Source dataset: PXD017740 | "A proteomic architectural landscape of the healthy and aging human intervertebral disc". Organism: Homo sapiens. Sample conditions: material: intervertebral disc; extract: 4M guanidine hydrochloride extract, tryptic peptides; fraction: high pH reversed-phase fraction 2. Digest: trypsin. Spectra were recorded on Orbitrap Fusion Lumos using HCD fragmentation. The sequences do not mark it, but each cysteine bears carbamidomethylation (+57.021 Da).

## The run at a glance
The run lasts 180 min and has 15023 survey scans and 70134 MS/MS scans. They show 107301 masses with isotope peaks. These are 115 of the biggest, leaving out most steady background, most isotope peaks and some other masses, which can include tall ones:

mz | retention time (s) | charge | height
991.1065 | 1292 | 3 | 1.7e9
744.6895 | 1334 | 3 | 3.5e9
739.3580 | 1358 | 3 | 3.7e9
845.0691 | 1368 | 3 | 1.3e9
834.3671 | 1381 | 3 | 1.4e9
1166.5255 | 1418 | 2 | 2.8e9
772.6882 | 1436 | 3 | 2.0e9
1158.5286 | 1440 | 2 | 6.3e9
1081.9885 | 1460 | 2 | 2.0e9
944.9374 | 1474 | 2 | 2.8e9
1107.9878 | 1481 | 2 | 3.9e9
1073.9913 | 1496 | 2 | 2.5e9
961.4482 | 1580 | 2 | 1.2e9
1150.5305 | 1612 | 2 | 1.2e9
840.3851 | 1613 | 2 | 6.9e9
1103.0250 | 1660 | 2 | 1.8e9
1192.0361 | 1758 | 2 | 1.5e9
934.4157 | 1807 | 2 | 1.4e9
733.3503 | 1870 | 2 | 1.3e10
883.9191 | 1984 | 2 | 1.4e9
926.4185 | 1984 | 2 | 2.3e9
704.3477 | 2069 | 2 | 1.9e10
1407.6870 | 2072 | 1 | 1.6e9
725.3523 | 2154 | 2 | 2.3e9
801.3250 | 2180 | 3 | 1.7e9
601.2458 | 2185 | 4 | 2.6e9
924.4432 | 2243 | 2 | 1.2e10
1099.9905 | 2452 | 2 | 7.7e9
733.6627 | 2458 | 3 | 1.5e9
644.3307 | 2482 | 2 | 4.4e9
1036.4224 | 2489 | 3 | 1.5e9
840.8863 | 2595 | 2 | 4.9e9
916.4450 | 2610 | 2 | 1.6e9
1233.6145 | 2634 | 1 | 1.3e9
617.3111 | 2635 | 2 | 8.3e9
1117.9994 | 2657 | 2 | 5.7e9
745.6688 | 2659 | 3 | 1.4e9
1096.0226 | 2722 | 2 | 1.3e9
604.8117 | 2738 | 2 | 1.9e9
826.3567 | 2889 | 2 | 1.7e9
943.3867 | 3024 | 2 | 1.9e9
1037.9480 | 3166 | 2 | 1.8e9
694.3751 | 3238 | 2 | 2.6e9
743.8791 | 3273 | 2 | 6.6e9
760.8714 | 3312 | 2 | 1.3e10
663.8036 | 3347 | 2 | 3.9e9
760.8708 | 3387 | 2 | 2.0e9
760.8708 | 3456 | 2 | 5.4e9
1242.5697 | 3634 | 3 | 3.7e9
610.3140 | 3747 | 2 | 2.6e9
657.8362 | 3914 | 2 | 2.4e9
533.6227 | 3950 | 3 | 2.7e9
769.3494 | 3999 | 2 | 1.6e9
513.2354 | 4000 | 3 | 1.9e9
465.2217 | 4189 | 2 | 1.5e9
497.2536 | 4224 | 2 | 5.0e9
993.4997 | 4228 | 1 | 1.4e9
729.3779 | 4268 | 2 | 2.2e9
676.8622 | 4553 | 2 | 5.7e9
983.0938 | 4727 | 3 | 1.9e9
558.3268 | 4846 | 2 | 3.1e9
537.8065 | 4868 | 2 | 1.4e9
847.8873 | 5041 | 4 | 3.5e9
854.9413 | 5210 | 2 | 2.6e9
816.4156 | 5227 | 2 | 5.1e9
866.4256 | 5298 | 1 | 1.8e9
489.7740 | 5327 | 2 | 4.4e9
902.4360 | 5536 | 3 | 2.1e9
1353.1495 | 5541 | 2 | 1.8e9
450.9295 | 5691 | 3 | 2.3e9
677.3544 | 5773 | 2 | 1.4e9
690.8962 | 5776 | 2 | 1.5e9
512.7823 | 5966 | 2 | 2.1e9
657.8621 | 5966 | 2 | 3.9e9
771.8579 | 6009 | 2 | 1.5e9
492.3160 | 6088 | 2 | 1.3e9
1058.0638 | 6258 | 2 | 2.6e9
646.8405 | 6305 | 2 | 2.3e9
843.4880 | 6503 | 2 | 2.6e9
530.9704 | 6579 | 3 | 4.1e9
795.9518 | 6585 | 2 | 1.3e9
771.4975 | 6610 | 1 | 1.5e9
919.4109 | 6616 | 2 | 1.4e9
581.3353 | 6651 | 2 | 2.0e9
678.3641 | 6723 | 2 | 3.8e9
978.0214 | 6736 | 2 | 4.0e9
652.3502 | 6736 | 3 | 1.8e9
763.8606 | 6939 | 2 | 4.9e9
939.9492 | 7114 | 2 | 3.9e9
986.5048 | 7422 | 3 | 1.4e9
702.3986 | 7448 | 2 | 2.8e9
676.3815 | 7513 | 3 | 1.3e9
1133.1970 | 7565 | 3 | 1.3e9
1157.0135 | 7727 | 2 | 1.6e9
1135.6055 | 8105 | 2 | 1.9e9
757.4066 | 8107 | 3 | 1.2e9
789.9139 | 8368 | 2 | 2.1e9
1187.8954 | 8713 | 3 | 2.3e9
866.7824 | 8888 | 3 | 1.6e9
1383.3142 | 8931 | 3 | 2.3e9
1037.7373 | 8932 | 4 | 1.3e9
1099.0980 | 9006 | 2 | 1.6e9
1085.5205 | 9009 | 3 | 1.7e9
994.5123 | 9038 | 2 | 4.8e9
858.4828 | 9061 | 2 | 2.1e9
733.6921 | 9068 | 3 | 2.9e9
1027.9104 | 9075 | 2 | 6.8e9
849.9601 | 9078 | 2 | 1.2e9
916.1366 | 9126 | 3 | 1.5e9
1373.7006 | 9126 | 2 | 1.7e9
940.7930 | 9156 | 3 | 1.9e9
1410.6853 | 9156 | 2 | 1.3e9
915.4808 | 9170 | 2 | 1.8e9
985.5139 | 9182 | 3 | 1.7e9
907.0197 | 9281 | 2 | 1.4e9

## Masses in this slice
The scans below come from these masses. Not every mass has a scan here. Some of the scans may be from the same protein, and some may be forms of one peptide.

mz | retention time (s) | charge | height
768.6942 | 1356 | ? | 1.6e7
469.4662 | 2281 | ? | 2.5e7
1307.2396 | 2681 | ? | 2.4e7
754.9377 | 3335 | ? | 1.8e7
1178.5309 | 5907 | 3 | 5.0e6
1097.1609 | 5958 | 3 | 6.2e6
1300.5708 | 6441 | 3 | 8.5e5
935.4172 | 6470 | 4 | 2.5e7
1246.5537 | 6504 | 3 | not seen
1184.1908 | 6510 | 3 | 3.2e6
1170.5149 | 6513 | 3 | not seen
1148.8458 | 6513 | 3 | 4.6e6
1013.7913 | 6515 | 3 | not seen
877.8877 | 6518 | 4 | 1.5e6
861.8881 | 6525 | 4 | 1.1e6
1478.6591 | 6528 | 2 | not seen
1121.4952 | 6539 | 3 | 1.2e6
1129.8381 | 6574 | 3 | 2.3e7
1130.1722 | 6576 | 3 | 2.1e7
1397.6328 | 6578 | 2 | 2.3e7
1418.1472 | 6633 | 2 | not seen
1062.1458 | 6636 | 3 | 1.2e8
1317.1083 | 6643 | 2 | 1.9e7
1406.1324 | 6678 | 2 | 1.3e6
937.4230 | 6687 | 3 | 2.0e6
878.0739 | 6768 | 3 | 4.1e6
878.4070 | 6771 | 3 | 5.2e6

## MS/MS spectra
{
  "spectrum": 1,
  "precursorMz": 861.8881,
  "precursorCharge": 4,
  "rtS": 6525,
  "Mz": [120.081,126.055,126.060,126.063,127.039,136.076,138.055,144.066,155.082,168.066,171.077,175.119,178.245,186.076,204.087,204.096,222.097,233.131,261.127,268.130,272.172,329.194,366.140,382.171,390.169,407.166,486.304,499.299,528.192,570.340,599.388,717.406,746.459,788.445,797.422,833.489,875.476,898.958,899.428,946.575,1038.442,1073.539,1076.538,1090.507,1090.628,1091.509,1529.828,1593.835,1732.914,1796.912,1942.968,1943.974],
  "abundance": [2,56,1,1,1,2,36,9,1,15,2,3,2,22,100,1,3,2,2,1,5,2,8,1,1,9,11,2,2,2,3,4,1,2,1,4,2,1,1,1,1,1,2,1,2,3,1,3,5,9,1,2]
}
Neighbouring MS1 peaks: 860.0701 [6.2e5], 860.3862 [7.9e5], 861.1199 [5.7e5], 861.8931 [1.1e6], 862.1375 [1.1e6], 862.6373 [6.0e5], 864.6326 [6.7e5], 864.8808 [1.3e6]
Ion assignments:
- 175.12: y1
- 486.30: y4
- 599.39: y5
- 746.46: y6
- 833.49: y7
- 946.58: y8
- 1090.63: y10
- 261.13: b2
- 390.17: b3
- 1091.51: b10-NH3
- 233.13: a2
- 138.06: HexNAc fragment oxonium
- 144.07: HexNAc fragment oxonium
- 168.07: HexNAc-2H2O oxonium
- 186.08: HexNAc-H2O oxonium
- 204.09: HexNAc oxonium
- 366.14: HexHexNAc oxonium
- 528.19: Hex2HexNAc oxonium
- 797.42: Y0^2
- 898.96: Y1^2
- 1073.54: Y2+Fuc^2
- 1593.84: Y0
- 1796.91: Y1
- 1942.97: Y1+Fuc
- 120.08: imm F
- 1943.97: Y1+Fuc 13C
Proposed peptide: M[Oxidation]IEN[Glycan:HexNAc6Hex3Fuc1]GSLSFLPTLR - 90%
From: Biglycan (BGN, P21810)

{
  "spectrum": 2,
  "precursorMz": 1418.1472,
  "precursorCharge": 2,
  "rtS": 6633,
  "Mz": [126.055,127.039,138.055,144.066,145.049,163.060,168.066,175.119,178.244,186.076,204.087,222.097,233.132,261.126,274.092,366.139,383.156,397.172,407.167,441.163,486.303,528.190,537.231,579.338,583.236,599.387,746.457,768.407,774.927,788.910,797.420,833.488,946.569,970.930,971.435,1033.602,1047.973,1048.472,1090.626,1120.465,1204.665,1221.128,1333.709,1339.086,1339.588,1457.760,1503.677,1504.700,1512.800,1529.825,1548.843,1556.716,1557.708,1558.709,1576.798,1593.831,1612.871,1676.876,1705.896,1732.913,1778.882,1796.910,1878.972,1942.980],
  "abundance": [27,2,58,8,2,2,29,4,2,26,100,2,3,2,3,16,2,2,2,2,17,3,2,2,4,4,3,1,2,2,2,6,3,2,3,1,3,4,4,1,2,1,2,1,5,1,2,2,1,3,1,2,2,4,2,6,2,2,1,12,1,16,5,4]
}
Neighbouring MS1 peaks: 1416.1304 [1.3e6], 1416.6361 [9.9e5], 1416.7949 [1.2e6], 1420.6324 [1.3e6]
Ion assignments:
- 175.12: y1
- 486.30: y4
- 599.39: y5
- 746.46: y6
- 833.49: y7
- 946.57: y8
- 1033.60: y9
- 1090.63: y10
- 1204.67: y11
- 1333.71: y12
- 261.13: b2
- 233.13: a2
- 138.06: HexNAc fragment oxonium
- 144.07: HexNAc fragment oxonium
- 168.07: HexNAc-2H2O oxonium
- 186.08: HexNAc-H2O oxonium
- 204.09: HexNAc oxonium
- 366.14: HexHexNAc oxonium
- 528.19: Hex2HexNAc oxonium
- 797.42: Y0^2
- 1593.83: Y0
- 1796.91: Y1
- 1942.98: Y1+Fuc
Proposed peptide: M[Oxidation]IEN[Glycan:HexNAc3Hex3Fuc1]GSLSFLPTLR - 90%
From: Biglycan (BGN, P21810)

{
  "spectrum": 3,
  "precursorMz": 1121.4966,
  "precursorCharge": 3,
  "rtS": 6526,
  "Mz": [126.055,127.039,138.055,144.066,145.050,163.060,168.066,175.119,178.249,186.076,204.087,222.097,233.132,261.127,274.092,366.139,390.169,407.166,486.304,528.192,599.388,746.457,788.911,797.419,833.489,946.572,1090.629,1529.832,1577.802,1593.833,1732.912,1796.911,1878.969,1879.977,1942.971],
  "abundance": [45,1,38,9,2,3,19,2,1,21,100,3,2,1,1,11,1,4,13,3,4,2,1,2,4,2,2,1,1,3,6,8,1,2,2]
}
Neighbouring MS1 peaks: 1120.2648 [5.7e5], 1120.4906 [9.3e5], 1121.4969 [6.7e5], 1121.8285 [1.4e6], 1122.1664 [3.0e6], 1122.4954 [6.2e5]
Ion assignments:
- 175.12: y1
- 486.30: y4
- 599.39: y5
- 746.46: y6
- 833.49: y7
- 946.57: y8
- 1090.63: y10
- 261.13: b2
- 390.17: b3
- 233.13: a2
- 138.06: HexNAc fragment oxonium
- 144.07: HexNAc fragment oxonium
- 168.07: HexNAc-2H2O oxonium
- 186.08: HexNAc-H2O oxonium
- 204.09: HexNAc oxonium
- 366.14: HexHexNAc oxonium
- 528.19: Hex2HexNAc oxonium
- 797.42: Y0^2
- 1593.83: Y0
- 1796.91: Y1
- 1942.97: Y1+Fuc
Proposed peptide: M[Oxidation]IEN[Glycan:HexNAc4Hex5Fuc1]GSLSFLPTLR - 90%
From: Biglycan (BGN, P21810)

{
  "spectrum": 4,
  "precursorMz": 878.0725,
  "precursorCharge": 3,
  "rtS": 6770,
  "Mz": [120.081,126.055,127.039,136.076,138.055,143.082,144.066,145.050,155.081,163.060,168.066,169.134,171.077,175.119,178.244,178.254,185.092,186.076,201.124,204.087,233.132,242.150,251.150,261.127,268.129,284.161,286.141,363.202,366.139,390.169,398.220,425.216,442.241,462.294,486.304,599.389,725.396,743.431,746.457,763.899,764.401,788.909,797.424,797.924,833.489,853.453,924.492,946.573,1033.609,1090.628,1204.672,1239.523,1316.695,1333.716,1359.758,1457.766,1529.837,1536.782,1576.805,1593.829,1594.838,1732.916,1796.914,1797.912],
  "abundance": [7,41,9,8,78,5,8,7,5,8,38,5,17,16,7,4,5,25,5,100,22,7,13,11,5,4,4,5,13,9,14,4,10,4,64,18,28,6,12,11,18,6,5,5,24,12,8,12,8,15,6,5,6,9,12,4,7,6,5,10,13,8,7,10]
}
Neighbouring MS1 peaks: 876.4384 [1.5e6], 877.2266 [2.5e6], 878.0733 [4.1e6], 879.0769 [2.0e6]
Ion assignments:
- 175.12: y1
- 486.30: y4
- 599.39: y5
- 746.46: y6
- 833.49: y7
- 946.57: y8
- 1033.61: y9
- 1090.63: y10
- 1204.67: y11
- 1333.72: y12
- 261.13: b2
- 390.17: b3
- 1316.70: y12-NH3
- 233.13: a2
- 138.06: HexNAc fragment oxonium
- 144.07: HexNAc fragment oxonium
- 168.07: HexNAc-2H2O oxonium
- 186.08: HexNAc-H2O oxonium
- 204.09: HexNAc oxonium
- 366.14: HexHexNAc oxonium
- 797.42: Y0^2
- 1593.83: Y0
- 1796.91: Y1
- 201.12: int SL
- 120.08: imm F
- 797.92: Y0^2 13C
- 1594.84: Y0 13C
- 1797.91: Y1 13C
Proposed peptide: M[Oxidation]IENGSLSFLPTLR carrying about 1038 Da of N-glycan of unsettled composition - 90%
From: Biglycan (BGN, P21810)

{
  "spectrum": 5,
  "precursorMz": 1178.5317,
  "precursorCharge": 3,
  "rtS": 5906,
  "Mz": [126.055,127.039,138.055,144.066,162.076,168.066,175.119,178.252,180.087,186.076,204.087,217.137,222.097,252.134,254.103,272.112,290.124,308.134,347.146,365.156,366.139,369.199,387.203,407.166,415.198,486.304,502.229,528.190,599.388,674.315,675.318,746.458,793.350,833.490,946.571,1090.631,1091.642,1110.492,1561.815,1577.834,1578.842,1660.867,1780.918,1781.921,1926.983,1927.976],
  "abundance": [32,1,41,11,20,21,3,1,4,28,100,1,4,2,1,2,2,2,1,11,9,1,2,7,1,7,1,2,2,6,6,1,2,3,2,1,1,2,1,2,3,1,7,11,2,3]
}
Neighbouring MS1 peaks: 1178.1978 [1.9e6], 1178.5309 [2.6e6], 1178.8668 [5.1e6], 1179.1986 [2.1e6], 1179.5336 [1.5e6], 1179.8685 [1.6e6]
Ion assignments:
- 175.12: y1
- 486.30: y4
- 599.39: y5
- 746.46: y6
- 833.49: y7
- 946.57: y8
- 1090.63: y10
- 217.14: a2
- 138.06: HexNAc fragment oxonium
- 144.07: HexNAc fragment oxonium
- 168.07: HexNAc-2H2O oxonium
- 186.08: HexNAc-H2O oxonium
- 204.09: HexNAc oxonium
- 366.14: HexHexNAc oxonium
- 528.19: Hex2HexNAc oxonium
- 1577.83: Y0
- 1780.92: Y1
- 1926.98: Y1+Fuc
- 1091.64: y10 13C
- 1578.84: Y0 13C
- 1781.92: Y1 13C
- 1927.98: Y1+Fuc 13C
Proposed peptide: MIENGSLSFLPTLR plus an N-glycan near 1956 Da; its composition is open - 90%
From: Biglycan (BGN, P21810)

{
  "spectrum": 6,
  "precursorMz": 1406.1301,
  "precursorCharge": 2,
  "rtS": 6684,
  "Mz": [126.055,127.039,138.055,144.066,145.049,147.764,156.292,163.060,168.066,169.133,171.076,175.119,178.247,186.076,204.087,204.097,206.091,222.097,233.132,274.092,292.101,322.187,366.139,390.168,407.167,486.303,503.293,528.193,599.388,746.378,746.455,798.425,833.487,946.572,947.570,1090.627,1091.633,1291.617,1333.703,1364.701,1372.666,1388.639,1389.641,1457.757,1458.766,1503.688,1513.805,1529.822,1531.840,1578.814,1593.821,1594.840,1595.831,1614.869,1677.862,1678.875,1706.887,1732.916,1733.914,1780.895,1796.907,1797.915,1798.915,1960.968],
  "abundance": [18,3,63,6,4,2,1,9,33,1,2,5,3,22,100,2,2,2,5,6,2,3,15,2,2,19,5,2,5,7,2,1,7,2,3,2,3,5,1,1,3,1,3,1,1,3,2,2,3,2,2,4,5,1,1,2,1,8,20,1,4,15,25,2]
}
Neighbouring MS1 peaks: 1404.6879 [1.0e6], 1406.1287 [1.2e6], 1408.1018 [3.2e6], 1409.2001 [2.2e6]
Ion assignments:
- 175.12: y1
- 486.30: y4
- 599.39: y5
- 746.46: y6
- 833.49: y7
- 946.57: y8
- 1090.63: y10
- 1333.70: y12
- 390.17: b3
- 233.13: a2
- 138.06: HexNAc fragment oxonium
- 144.07: HexNAc fragment oxonium
- 168.07: HexNAc-2H2O oxonium
- 186.08: HexNAc-H2O oxonium
- 204.09: HexNAc oxonium
- 366.14: HexHexNAc oxonium
- 528.19: Hex2HexNAc oxonium
- 1593.82: Y0
- 1796.91: Y1
- 947.57: y8 13C
- 1091.63: y10 13C
Proposed peptide: M[Oxidation]IENGSLSFLPTLR carrying about 1216 Da of N-glycan of unsettled composition, taking the precursor as the M+1 isotope peak - 90%
From: Biglycan (BGN, P21810)

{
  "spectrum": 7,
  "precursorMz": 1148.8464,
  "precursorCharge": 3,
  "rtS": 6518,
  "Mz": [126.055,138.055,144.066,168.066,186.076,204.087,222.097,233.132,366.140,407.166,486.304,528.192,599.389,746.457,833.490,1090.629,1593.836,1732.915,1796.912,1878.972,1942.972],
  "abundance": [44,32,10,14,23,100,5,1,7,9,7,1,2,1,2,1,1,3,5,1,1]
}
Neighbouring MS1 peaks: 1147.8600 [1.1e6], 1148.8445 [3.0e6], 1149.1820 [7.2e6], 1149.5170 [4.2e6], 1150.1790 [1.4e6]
Ion assignments:
- 486.30: y4
- 599.39: y5
- 746.46: y6
- 833.49: y7
- 1090.63: y10
- 233.13: a2
- 138.06: HexNAc fragment oxonium
- 144.07: HexNAc fragment oxonium
- 168.07: HexNAc-2H2O oxonium
- 186.08: HexNAc-H2O oxonium
- 204.09: HexNAc oxonium
- 366.14: HexHexNAc oxonium
- 528.19: Hex2HexNAc oxonium
- 1593.84: Y0
- 1796.91: Y1
- 1942.97: Y1+Fuc
Proposed peptide: M[Oxidation]IEN[Glycan:HexNAc6Hex3Fuc1]GSLSFLPTLR - 90%
From: Biglycan (BGN, P21810)

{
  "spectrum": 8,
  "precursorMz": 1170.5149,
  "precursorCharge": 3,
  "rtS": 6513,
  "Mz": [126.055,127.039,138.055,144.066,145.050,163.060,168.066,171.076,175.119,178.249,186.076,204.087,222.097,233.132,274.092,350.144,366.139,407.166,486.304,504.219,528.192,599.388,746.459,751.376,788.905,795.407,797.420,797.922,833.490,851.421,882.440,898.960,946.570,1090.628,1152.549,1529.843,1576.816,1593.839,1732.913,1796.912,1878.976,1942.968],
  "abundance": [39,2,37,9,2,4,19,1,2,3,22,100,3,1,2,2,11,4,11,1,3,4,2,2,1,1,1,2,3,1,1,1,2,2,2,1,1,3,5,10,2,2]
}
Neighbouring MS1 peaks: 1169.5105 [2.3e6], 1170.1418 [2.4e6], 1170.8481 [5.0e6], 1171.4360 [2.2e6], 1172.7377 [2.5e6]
Ion assignments:
- 175.12: y1
- 486.30: y4
- 599.39: y5
- 746.46: y6
- 833.49: y7
- 946.57: y8
- 1090.63: y10
- 233.13: a2
- 138.06: HexNAc fragment oxonium
- 144.07: HexNAc fragment oxonium
- 168.07: HexNAc-2H2O oxonium
- 186.08: HexNAc-H2O oxonium
- 204.09: HexNAc oxonium
- 366.14: HexHexNAc oxonium
- 528.19: Hex2HexNAc oxonium
- 797.42: Y0^2
- 898.96: Y1^2
- 1593.84: Y0
- 1796.91: Y1
- 1942.97: Y1+Fuc
- 797.92: Y0^2 13C
Proposed peptide: M[Oxidation]IENGSLSFLPTLR with an N-glycan of about 1915 Da, composition not settled, taking the precursor as the M+1 isotope peak - 90%
From: Biglycan (BGN, P21810)

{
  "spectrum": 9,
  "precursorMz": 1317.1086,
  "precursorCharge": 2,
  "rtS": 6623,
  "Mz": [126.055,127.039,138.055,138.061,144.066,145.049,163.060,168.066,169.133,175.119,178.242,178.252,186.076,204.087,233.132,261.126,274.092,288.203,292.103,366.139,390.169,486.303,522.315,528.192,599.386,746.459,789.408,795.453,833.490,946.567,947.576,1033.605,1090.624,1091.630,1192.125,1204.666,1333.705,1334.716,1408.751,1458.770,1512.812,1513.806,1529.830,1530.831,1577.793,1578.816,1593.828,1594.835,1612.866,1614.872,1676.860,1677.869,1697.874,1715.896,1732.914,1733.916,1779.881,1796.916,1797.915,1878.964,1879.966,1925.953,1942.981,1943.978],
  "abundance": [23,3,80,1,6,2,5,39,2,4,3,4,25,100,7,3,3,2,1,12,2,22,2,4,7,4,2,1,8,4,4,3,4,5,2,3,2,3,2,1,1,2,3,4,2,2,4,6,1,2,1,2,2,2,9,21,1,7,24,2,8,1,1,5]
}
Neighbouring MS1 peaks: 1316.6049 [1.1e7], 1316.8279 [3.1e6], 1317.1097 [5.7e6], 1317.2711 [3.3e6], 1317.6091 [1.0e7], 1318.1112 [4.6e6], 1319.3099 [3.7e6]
Ion assignments:
- 175.12: y1
- 288.20: y2
- 486.30: y4
- 599.39: y5
- 746.46: y6
- 833.49: y7
- 946.57: y8
- 1033.61: y9
- 1090.62: y10
- 1204.67: y11
- 1333.71: y12
- 261.13: b2
- 390.17: b3
- 233.13: a2
- 138.06: HexNAc fragment oxonium
- 144.07: HexNAc fragment oxonium
- 168.07: HexNAc-2H2O oxonium
- 186.08: HexNAc-H2O oxonium
- 204.09: HexNAc oxonium
- 366.14: HexHexNAc oxonium
- 528.19: Hex2HexNAc oxonium
- 1593.83: Y0
- 1796.92: Y1
- 1942.98: Y1+Fuc
- 947.58: y8 13C
- 1594.84: Y0 13C
Proposed peptide: M[Oxidation]IENGSLSFLPTLR with an N-glycan of about 1038 Da, composition not settled, taking the precursor as the M+1 isotope peak - 90%
From: Biglycan (BGN, P21810)

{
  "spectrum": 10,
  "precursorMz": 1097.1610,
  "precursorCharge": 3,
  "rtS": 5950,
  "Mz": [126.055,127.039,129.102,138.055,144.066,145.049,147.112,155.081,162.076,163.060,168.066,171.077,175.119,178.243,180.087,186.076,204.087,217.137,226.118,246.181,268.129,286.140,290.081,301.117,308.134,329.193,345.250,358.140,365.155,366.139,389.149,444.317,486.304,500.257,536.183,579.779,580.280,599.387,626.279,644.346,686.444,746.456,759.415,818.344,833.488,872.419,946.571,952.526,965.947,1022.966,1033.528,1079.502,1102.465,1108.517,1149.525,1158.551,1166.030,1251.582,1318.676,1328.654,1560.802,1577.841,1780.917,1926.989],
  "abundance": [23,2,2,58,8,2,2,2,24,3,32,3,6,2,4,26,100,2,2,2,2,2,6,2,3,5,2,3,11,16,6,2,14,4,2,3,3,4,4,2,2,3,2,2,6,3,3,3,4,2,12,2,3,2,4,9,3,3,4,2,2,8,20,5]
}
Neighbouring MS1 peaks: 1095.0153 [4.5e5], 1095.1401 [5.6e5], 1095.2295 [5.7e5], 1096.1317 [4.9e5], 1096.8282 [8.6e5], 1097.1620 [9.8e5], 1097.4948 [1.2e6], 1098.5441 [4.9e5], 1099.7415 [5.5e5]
Ion assignments:
- 175.12: y1
- 486.30: y4
- 599.39: y5
- 746.46: y6
- 833.49: y7
- 946.57: y8
- 217.14: a2
- 138.06: HexNAc fragment oxonium
- 144.07: HexNAc fragment oxonium
- 168.07: HexNAc-2H2O oxonium
- 186.08: HexNAc-H2O oxonium
- 204.09: HexNAc oxonium
- 366.14: HexHexNAc oxonium
- 1577.84: Y0
- 1780.92: Y1
- 1926.99: Y1+Fuc
- 301.12: int ENG
Proposed peptide: MIENGSLSFLPTLR with an N-glycan of about 1712 Da, composition not settled - 90%
From: Biglycan (BGN, P21810)

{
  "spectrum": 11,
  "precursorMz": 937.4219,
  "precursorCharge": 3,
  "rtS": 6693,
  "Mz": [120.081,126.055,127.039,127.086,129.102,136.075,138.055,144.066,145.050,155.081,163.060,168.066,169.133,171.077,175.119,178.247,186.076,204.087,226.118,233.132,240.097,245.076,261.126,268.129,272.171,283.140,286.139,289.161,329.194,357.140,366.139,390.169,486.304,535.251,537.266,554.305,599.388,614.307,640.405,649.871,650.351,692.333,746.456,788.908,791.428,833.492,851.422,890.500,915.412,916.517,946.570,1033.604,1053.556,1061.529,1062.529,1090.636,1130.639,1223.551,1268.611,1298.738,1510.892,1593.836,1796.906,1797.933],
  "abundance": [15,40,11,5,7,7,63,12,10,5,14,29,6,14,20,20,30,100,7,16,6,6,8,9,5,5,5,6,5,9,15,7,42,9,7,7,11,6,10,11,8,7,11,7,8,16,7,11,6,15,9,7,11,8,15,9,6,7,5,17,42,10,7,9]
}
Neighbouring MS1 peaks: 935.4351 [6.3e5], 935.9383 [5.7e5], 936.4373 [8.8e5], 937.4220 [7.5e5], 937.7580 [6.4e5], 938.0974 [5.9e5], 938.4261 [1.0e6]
Ion assignments:
- 175.12: y1
- 486.30: y4
- 599.39: y5
- 746.46: y6
- 833.49: y7
- 946.57: y8
- 1033.60: y9
- 1090.64: y10
- 261.13: b2
- 390.17: b3
- 233.13: a2
- 138.06: HexNAc fragment oxonium
- 144.07: HexNAc fragment oxonium
- 168.07: HexNAc-2H2O oxonium
- 186.08: HexNAc-H2O oxonium
- 204.09: HexNAc oxonium
- 366.14: HexHexNAc oxonium
- 1593.84: Y0
- 1796.91: Y1
- 120.08: imm F
Proposed peptide: M[Oxidation]IEN[Glycan:HexNAc2Hex5]GSLSFLPTLR - 90%
From: Biglycan (BGN, P21810)

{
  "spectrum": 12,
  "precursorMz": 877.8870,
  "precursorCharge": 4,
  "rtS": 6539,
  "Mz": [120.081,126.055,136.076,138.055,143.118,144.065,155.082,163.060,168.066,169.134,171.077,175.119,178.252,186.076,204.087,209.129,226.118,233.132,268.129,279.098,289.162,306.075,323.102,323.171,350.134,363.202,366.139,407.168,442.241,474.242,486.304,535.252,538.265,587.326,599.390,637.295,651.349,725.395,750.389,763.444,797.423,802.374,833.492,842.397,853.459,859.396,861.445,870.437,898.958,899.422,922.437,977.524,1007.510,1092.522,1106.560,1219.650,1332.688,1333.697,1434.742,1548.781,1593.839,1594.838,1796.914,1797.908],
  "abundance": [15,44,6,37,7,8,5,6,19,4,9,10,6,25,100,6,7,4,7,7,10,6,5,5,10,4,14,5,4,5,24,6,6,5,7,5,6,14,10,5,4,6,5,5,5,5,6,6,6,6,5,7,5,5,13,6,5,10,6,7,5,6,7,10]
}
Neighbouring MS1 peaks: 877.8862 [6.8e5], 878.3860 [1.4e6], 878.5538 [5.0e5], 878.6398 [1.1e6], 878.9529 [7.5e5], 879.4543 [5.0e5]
Ion assignments:
- 175.12: y1
- 486.30: y4
- 599.39: y5
- 833.49: y7
- 1333.70: y12
- 233.13: a2
- 138.06: HexNAc fragment oxonium
- 144.07: HexNAc fragment oxonium
- 168.07: HexNAc-2H2O oxonium
- 186.08: HexNAc-H2O oxonium
- 204.09: HexNAc oxonium
- 366.14: HexHexNAc oxonium
- 797.42: Y0^2
- 898.96: Y1^2
- 1593.84: Y0
- 1796.91: Y1
- 120.08: imm F
- 1594.84: Y0 13C
- 1797.91: Y1 13C
Proposed peptide: M[Oxidation]IENGSLSFLPTLR plus an N-glycan near 1915 Da; its composition is open - 90%
From: Biglycan (BGN, P21810)

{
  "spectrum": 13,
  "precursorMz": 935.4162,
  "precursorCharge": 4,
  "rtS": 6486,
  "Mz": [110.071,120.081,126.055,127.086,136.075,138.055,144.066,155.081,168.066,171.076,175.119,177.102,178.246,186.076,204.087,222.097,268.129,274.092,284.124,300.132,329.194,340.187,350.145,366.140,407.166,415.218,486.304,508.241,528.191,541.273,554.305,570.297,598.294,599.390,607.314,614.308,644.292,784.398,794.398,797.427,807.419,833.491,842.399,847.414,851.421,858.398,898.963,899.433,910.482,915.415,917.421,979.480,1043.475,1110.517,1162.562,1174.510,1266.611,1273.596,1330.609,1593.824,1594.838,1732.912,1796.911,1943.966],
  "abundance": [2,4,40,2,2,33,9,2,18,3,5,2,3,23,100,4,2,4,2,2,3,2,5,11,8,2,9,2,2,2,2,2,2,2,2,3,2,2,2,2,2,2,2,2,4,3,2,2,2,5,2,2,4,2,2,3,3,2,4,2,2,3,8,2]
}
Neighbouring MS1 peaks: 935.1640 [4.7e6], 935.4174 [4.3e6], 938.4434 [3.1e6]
Ion assignments:
- 175.12: y1
- 486.30: y4
- 599.39: y5
- 833.49: y7
- 138.06: HexNAc fragment oxonium
- 144.07: HexNAc fragment oxonium
- 168.07: HexNAc-2H2O oxonium
- 186.08: HexNAc-H2O oxonium
- 204.09: HexNAc oxonium
- 366.14: HexHexNAc oxonium
- 528.19: Hex2HexNAc oxonium
- 541.27: Y3^4
- 797.43: Y0^2
- 898.96: Y1^2
- 1162.56: Y4^2
- 1593.82: Y0
- 1796.91: Y1
- 120.08: imm F
- 1594.84: Y0 13C
Proposed peptide: M[Oxidation]IENGSLSFLPTLR with an N-glycan of about 2143 Da, composition not settled, taking the precursor as the M+2 isotope peak - 90%
From: Biglycan (BGN, P21810)

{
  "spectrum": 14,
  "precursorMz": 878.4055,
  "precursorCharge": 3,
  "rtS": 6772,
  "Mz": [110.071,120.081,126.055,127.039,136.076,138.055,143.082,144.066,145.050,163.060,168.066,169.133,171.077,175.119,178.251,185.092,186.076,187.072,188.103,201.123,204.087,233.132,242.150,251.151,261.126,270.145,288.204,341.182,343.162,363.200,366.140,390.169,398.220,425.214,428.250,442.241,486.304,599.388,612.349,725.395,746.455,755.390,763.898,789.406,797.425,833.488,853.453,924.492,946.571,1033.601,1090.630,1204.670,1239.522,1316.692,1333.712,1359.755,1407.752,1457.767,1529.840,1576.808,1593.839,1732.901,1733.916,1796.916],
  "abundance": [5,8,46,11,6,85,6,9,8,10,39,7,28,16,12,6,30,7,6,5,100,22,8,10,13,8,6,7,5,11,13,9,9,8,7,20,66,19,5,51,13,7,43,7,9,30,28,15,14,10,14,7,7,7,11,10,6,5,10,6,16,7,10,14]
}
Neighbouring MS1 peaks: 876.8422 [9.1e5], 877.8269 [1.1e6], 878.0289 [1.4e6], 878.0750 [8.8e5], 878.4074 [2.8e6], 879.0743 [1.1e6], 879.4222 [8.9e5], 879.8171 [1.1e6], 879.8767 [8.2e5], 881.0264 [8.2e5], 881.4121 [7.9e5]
Ion assignments:
- 175.12: y1
- 288.20: y2
- 486.30: y4
- 599.39: y5
- 746.46: y6
- 833.49: y7
- 946.57: y8
- 1033.60: y9
- 1090.63: y10
- 1204.67: y11
- 1333.71: y12
- 261.13: b2
- 390.17: b3
- 1316.69: y12-NH3
- 233.13: a2
- 138.06: HexNAc fragment oxonium
- 144.07: HexNAc fragment oxonium
- 168.07: HexNAc-2H2O oxonium
- 186.08: HexNAc-H2O oxonium
- 204.09: HexNAc oxonium
- 366.14: HexHexNAc oxonium
- 797.43: Y0^2
- 1593.84: Y0
- 1796.92: Y1
- 201.12: int SL
- 120.08: imm F
Proposed peptide: M[Oxidation]IENGSLSFLPTLR, glycosylated (about 1038 Da of glycan, composition uncertain), taking the precursor as the M+1 isotope peak - 90%
From: Biglycan (BGN, P21810)

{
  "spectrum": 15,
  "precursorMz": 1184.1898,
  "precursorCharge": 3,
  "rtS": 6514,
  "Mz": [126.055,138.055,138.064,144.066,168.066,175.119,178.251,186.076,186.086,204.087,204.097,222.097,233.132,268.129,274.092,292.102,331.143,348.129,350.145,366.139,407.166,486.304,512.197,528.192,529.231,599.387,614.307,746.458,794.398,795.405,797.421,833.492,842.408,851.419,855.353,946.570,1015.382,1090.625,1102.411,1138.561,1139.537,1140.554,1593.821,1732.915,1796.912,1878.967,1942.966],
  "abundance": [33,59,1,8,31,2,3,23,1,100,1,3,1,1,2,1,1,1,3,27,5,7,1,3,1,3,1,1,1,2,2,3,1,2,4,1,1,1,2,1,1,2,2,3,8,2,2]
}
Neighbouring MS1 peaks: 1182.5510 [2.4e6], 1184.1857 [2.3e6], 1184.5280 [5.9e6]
Ion assignments:
- 175.12: y1
- 486.30: y4
- 599.39: y5
- 746.46: y6
- 833.49: y7
- 946.57: y8
- 1090.63: y10
- 233.13: a2
- 138.06: HexNAc fragment oxonium
- 144.07: HexNAc fragment oxonium
- 168.07: HexNAc-2H2O oxonium
- 186.08: HexNAc-H2O oxonium
- 204.09: HexNAc oxonium
- 366.14: HexHexNAc oxonium
- 512.20: HexHexNAcFuc oxonium
- 528.19: Hex2HexNAc oxonium
- 797.42: Y0^2
- 1593.82: Y0
- 1796.91: Y1
- 1942.97: Y1+Fuc
Proposed peptide: M[Oxidation]IENGSLSFLPTLR carrying about 1956 Da of N-glycan of unsettled composition, taking the precursor as the M+1 isotope peak - 90%
From: Biglycan (BGN, P21810)

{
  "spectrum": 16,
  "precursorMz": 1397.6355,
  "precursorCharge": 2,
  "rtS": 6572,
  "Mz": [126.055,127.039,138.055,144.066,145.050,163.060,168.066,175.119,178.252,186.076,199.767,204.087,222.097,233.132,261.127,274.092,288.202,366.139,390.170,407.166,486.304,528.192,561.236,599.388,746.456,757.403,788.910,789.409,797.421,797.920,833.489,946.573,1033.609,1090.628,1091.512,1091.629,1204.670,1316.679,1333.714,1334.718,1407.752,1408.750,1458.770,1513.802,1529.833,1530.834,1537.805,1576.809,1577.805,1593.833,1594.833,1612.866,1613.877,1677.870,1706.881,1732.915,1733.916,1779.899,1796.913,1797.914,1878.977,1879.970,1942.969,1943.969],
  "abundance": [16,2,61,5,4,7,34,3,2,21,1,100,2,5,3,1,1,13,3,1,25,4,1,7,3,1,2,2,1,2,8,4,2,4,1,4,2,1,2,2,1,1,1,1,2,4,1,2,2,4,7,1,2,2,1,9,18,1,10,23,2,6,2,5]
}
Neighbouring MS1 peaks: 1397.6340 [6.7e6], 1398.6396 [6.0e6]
Ion assignments:
- 175.12: y1
- 288.20: y2
- 486.30: y4
- 599.39: y5
- 746.46: y6
- 833.49: y7
- 946.57: y8
- 1033.61: y9
- 1090.63: y10
- 1204.67: y11
- 1333.71: y12
- 261.13: b2
- 390.17: b3
- 561.24: b5
- 1316.68: y12-NH3
- 1091.51: b10-NH3
- 233.13: a2
- 138.06: HexNAc fragment oxonium
- 144.07: HexNAc fragment oxonium
- 168.07: HexNAc-2H2O oxonium
- 186.08: HexNAc-H2O oxonium
- 204.09: HexNAc oxonium
- 366.14: HexHexNAc oxonium
- 528.19: Hex2HexNAc oxonium
- 797.42: Y0^2
- 1593.83: Y0
- 1796.91: Y1
- 1942.97: Y1+Fuc
- 1091.63: y10 13C
- 1334.72: y12 13C
- 1594.83: Y0 13C
Proposed peptide: M[Oxidation]IEN[Glycan:HexNAc2Hex4Fuc1]GSLSFLPTLR - 90%
From: Biglycan (BGN, P21810)

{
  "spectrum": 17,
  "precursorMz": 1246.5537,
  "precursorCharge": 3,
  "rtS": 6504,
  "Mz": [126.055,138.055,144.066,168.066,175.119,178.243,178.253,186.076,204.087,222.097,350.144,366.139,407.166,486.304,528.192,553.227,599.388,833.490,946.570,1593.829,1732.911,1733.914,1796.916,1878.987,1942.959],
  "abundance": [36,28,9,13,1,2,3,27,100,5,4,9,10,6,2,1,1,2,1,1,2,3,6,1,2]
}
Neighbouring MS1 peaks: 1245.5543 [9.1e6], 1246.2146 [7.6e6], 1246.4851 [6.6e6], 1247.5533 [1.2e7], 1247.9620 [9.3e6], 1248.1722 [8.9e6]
Ion assignments:
- 175.12: y1
- 486.30: y4
- 599.39: y5
- 833.49: y7
- 946.57: y8
- 138.06: HexNAc fragment oxonium
- 144.07: HexNAc fragment oxonium
- 168.07: HexNAc-2H2O oxonium
- 186.08: HexNAc-H2O oxonium
- 204.09: HexNAc oxonium
- 366.14: HexHexNAc oxonium
- 528.19: Hex2HexNAc oxonium
- 1593.83: Y0
- 1796.92: Y1
- 1942.96: Y1+Fuc
Proposed peptide: M[Oxidation]IENGSLSFLPTLR with an N-glycan of about 2143 Da, composition not settled, taking the precursor as the M+1 isotope peak - 90%
From: Biglycan (BGN, P21810)

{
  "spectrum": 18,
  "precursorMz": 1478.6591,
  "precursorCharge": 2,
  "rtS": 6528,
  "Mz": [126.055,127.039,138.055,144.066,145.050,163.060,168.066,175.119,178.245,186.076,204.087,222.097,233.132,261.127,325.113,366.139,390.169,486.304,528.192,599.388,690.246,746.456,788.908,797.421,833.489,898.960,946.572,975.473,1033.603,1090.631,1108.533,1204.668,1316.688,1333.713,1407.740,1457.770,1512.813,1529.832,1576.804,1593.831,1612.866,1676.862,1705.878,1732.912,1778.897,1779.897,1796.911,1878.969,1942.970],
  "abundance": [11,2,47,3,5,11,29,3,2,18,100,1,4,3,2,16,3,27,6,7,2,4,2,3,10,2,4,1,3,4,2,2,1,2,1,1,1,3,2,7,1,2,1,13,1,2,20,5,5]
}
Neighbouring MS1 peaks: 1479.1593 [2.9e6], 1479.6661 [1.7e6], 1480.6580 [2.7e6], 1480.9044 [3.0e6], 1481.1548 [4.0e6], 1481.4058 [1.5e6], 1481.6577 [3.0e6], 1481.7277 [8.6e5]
Ion assignments:
- 175.12: y1
- 486.30: y4
- 599.39: y5
- 746.46: y6
- 833.49: y7
- 946.57: y8
- 1033.60: y9
- 1090.63: y10
- 1204.67: y11
- 1333.71: y12
- 261.13: b2
- 390.17: b3
- 1108.53: b10
- 1316.69: y12-NH3
- 233.13: a2
- 138.06: HexNAc fragment oxonium
- 144.07: HexNAc fragment oxonium
- 168.07: HexNAc-2H2O oxonium
- 186.08: HexNAc-H2O oxonium
- 204.09: HexNAc oxonium
- 366.14: HexHexNAc oxonium
- 528.19: Hex2HexNAc oxonium
- 797.42: Y0^2
- 898.96: Y1^2
- 1593.83: Y0
- 1796.91: Y1
- 1942.97: Y1+Fuc
Proposed peptide: M[Oxidation]IEN[Glycan:HexNAc2Hex5Fuc1]GSLSFLPTLR - 90%
From: Biglycan (BGN, P21810)

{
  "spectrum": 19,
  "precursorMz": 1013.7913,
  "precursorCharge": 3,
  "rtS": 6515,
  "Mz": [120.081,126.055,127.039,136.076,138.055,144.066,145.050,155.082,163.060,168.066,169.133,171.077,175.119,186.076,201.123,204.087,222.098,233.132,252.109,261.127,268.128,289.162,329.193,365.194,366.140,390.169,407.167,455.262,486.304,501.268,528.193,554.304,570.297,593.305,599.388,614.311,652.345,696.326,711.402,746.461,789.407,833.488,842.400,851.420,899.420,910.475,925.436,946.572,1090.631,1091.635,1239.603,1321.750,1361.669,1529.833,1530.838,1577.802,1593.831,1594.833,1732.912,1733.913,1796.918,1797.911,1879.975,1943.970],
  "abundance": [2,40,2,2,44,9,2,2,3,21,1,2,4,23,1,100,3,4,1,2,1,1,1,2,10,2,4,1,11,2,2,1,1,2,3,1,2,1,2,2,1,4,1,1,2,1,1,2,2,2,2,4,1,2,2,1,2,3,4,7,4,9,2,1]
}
Ion assignments:
- 175.12: y1
- 486.30: y4
- 599.39: y5
- 746.46: y6
- 833.49: y7
- 946.57: y8
- 1090.63: y10
- 261.13: b2
- 390.17: b3
- 233.13: a2
- 138.06: HexNAc fragment oxonium
- 144.07: HexNAc fragment oxonium
- 168.07: HexNAc-2H2O oxonium
- 186.08: HexNAc-H2O oxonium
- 204.09: HexNAc oxonium
- 366.14: HexHexNAc oxonium
- 528.19: Hex2HexNAc oxonium
- 1593.83: Y0
- 1796.92: Y1
- 201.12: int SL
- 120.08: imm F
- 1091.64: y10 13C
- 1594.83: Y0 13C
Proposed peptide: M[Oxidation]IENGSLSFLPTLR carrying about 1445 Da of N-glycan of unsettled composition, taking the precursor as the M+1 isotope peak - 90%
From: Biglycan (BGN, P21810)

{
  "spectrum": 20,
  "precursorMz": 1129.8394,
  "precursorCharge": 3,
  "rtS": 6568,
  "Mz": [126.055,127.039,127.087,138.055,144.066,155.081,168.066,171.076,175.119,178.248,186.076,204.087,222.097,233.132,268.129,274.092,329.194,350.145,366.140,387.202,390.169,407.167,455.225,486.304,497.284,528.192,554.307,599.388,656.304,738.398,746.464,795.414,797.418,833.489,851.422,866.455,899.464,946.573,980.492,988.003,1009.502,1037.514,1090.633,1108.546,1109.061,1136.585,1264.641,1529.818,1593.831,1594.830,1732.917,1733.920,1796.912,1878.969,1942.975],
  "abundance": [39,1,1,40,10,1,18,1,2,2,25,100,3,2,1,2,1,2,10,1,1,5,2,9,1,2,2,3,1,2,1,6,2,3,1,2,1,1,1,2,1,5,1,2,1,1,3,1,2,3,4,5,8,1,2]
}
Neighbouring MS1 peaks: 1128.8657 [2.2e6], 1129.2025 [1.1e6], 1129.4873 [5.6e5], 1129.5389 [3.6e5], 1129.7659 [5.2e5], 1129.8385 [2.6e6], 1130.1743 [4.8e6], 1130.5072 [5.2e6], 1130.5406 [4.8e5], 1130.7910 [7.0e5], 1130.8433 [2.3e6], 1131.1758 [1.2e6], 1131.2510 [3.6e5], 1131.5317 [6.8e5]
Ion assignments:
- 175.12: y1
- 486.30: y4
- 599.39: y5
- 746.46: y6
- 833.49: y7
- 946.57: y8
- 1090.63: y10
- 390.17: b3
- 1108.55: b10
- 233.13: a2
- 138.06: HexNAc fragment oxonium
- 144.07: HexNAc fragment oxonium
- 168.07: HexNAc-2H2O oxonium
- 186.08: HexNAc-H2O oxonium
- 204.09: HexNAc oxonium
- 366.14: HexHexNAc oxonium
- 528.19: Hex2HexNAc oxonium
- 797.42: Y0^2
- 1593.83: Y0
- 1796.91: Y1
- 1942.98: Y1+Fuc
- 1594.83: Y0 13C
Proposed peptide: M[Oxidation]IENGSLSFLPTLR plus an N-glycan near 1794 Da; its composition is open - 90%
From: Biglycan (BGN, P21810)

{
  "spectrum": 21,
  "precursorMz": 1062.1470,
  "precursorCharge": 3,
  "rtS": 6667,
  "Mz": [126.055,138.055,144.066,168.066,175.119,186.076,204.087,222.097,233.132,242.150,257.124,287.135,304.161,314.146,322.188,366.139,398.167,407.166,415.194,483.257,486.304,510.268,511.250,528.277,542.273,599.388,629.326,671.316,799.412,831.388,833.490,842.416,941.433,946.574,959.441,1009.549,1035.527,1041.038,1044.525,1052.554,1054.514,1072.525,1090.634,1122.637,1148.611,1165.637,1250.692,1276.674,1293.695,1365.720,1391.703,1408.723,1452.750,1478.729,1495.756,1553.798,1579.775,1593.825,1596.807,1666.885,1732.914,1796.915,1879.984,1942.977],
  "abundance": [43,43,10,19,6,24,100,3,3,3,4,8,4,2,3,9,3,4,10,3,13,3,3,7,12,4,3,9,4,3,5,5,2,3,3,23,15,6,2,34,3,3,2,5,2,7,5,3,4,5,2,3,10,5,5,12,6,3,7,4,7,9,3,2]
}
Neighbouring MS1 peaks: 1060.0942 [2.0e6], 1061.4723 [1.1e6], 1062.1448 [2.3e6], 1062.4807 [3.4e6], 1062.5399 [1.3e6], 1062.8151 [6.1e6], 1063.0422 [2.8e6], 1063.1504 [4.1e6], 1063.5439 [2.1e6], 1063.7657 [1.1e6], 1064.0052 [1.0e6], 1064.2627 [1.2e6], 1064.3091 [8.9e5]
Ion assignments:
- 175.12: y1
- 486.30: y4
- 599.39: y5
- 833.49: y7
- 946.57: y8
- 1090.63: y10
- 233.13: a2
- 138.06: HexNAc fragment oxonium
- 144.07: HexNAc fragment oxonium
- 168.07: HexNAc-2H2O oxonium
- 186.08: HexNAc-H2O oxonium
- 204.09: HexNAc oxonium
- 366.14: HexHexNAc oxonium
- 1593.83: Y0
- 1796.92: Y1
- 1942.98: Y1+Fuc
Proposed peptide: M[Oxidation]IENGSLSFLPTLR plus an N-glycan near 1591 Da; its composition is open - 90%
From: Biglycan (BGN, P21810)

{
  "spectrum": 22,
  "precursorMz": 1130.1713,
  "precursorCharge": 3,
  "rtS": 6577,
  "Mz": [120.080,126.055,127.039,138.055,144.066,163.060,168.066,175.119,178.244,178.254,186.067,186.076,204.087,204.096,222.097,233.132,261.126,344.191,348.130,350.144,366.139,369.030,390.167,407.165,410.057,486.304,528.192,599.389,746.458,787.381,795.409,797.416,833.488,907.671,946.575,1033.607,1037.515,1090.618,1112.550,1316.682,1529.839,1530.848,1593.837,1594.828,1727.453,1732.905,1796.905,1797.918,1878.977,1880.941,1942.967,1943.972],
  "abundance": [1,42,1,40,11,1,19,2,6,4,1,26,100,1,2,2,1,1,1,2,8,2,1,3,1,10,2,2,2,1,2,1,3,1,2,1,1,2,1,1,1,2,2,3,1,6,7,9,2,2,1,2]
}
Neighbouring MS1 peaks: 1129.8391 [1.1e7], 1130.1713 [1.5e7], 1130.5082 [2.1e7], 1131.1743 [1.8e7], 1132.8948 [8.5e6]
Ion assignments:
- 175.12: y1
- 486.30: y4
- 599.39: y5
- 746.46: y6
- 833.49: y7
- 946.58: y8
- 1033.61: y9
- 1090.62: y10
- 261.13: b2
- 390.17: b3
- 1316.68: y12-NH3
- 233.13: a2
- 138.06: HexNAc fragment oxonium
- 144.07: HexNAc fragment oxonium
- 168.07: HexNAc-2H2O oxonium
- 186.08: HexNAc-H2O oxonium
- 204.09: HexNAc oxonium
- 366.14: HexHexNAc oxonium
- 528.19: Hex2HexNAc oxonium
- 797.42: Y0^2
- 1593.84: Y0
- 1796.91: Y1
- 1942.97: Y1+Fuc
- 120.08: imm F
- 1594.83: Y0 13C
- 1797.92: Y1 13C
- 1943.97: Y1+Fuc 13C
Proposed peptide: M[Oxidation]IENGSLSFLPTLR plus an N-glycan near 1794 Da; its composition is open, taking the precursor as the M+1 isotope peak - 90%
From: Biglycan (BGN, P21810)

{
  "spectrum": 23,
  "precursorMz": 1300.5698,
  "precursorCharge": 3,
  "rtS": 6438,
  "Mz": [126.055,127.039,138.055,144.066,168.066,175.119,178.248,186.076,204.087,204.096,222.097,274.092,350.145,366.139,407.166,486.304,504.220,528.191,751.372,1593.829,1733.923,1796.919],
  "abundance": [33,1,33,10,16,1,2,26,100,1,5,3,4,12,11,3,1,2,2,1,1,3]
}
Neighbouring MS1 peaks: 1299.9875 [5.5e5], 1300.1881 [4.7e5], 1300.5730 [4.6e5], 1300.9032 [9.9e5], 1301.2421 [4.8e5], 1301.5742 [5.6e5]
Ion assignments:
- 175.12: y1
- 486.30: y4
- 504.22: b4
- 138.06: HexNAc fragment oxonium
- 144.07: HexNAc fragment oxonium
- 168.07: HexNAc-2H2O oxonium
- 186.08: HexNAc-H2O oxonium
- 204.09: HexNAc oxonium
- 366.14: HexHexNAc oxonium
- 528.19: Hex2HexNAc oxonium
- 1593.83: Y0
- 1796.92: Y1
Proposed peptide: M[Oxidation]IENGSLSFLPTLR plus an N-glycan near 2305 Da; its composition is open, taking the precursor as the M+1 isotope peak - 90%
From: Biglycan (BGN, P21810)

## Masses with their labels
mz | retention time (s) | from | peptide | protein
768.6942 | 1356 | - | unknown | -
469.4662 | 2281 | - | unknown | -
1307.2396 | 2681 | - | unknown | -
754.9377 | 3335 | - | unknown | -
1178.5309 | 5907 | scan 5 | MIENGSLSFLPTLR with an N-glycan of about 1956 Da, composition not settled | BGN
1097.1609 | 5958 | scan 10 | MIENGSLSFLPTLR, glycosylated (about 1712 Da of glycan, composition uncertain) | BGN
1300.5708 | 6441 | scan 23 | M[Oxidation]IENGSLSFLPTLR plus an N-glycan near 2305 Da; its composition is open, taking the precursor as the M+1 isotope peak | BGN
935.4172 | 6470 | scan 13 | M[Oxidation]IENGSLSFLPTLR, glycosylated (about 2143 Da of glycan, composition uncertain), taking the precursor as the M+2 isotope peak | BGN
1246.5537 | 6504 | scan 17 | M[Oxidation]IENGSLSFLPTLR with an N-glycan of about 2143 Da, composition not settled, taking the precursor as the M+1 isotope peak | BGN
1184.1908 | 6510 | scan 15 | M[Oxidation]IENGSLSFLPTLR plus an N-glycan near 1956 Da; its composition is open, taking the precursor as the M+1 isotope peak | BGN
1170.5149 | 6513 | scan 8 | M[Oxidation]IENGSLSFLPTLR carrying about 1915 Da of N-glycan of unsettled composition, taking the precursor as the M+1 isotope peak | BGN
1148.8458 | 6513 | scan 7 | M[Oxidation]IEN[Glycan:HexNAc6Hex3Fuc1]GSLSFLPTLR | BGN
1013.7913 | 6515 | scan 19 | M[Oxidation]IENGSLSFLPTLR with an N-glycan of about 1445 Da, composition not settled, taking the precursor as the M+1 isotope peak | BGN
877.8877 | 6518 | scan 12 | M[Oxidation]IENGSLSFLPTLR plus an N-glycan near 1915 Da; its composition is open | BGN
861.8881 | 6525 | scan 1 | M[Oxidation]IEN[Glycan:HexNAc6Hex3Fuc1]GSLSFLPTLR | BGN
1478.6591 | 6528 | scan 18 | M[Oxidation]IEN[Glycan:HexNAc2Hex5Fuc1]GSLSFLPTLR | BGN
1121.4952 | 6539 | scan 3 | M[Oxidation]IEN[Glycan:HexNAc4Hex5Fuc1]GSLSFLPTLR | BGN
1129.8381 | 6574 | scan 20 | M[Oxidation]IENGSLSFLPTLR with an N-glycan of about 1794 Da, composition not settled | BGN
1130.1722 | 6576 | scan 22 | M[Oxidation]IENGSLSFLPTLR carrying about 1794 Da of N-glycan of unsettled composition, taking the precursor as the M+1 isotope peak | BGN
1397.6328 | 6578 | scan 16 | M[Oxidation]IEN[Glycan:HexNAc2Hex4Fuc1]GSLSFLPTLR | BGN
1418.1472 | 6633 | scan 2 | M[Oxidation]IEN[Glycan:HexNAc3Hex3Fuc1]GSLSFLPTLR | BGN
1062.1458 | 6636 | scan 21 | M[Oxidation]IENGSLSFLPTLR, glycosylated (about 1591 Da of glycan, composition uncertain) | BGN
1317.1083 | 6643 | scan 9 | M[Oxidation]IENGSLSFLPTLR with an N-glycan of about 1038 Da, composition not settled, taking the precursor as the M+1 isotope peak | BGN
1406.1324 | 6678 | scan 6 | M[Oxidation]IENGSLSFLPTLR plus an N-glycan near 1216 Da; its composition is open, taking the precursor as the M+1 isotope peak | BGN
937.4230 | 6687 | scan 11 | M[Oxidation]IEN[Glycan:HexNAc2Hex5]GSLSFLPTLR | BGN
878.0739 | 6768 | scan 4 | M[Oxidation]IENGSLSFLPTLR carrying about 1038 Da of N-glycan of unsettled composition | BGN
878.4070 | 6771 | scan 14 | M[Oxidation]IENGSLSFLPTLR, glycosylated (about 1038 Da of glycan, composition uncertain), taking the precursor as the M+1 isotope peak | BGN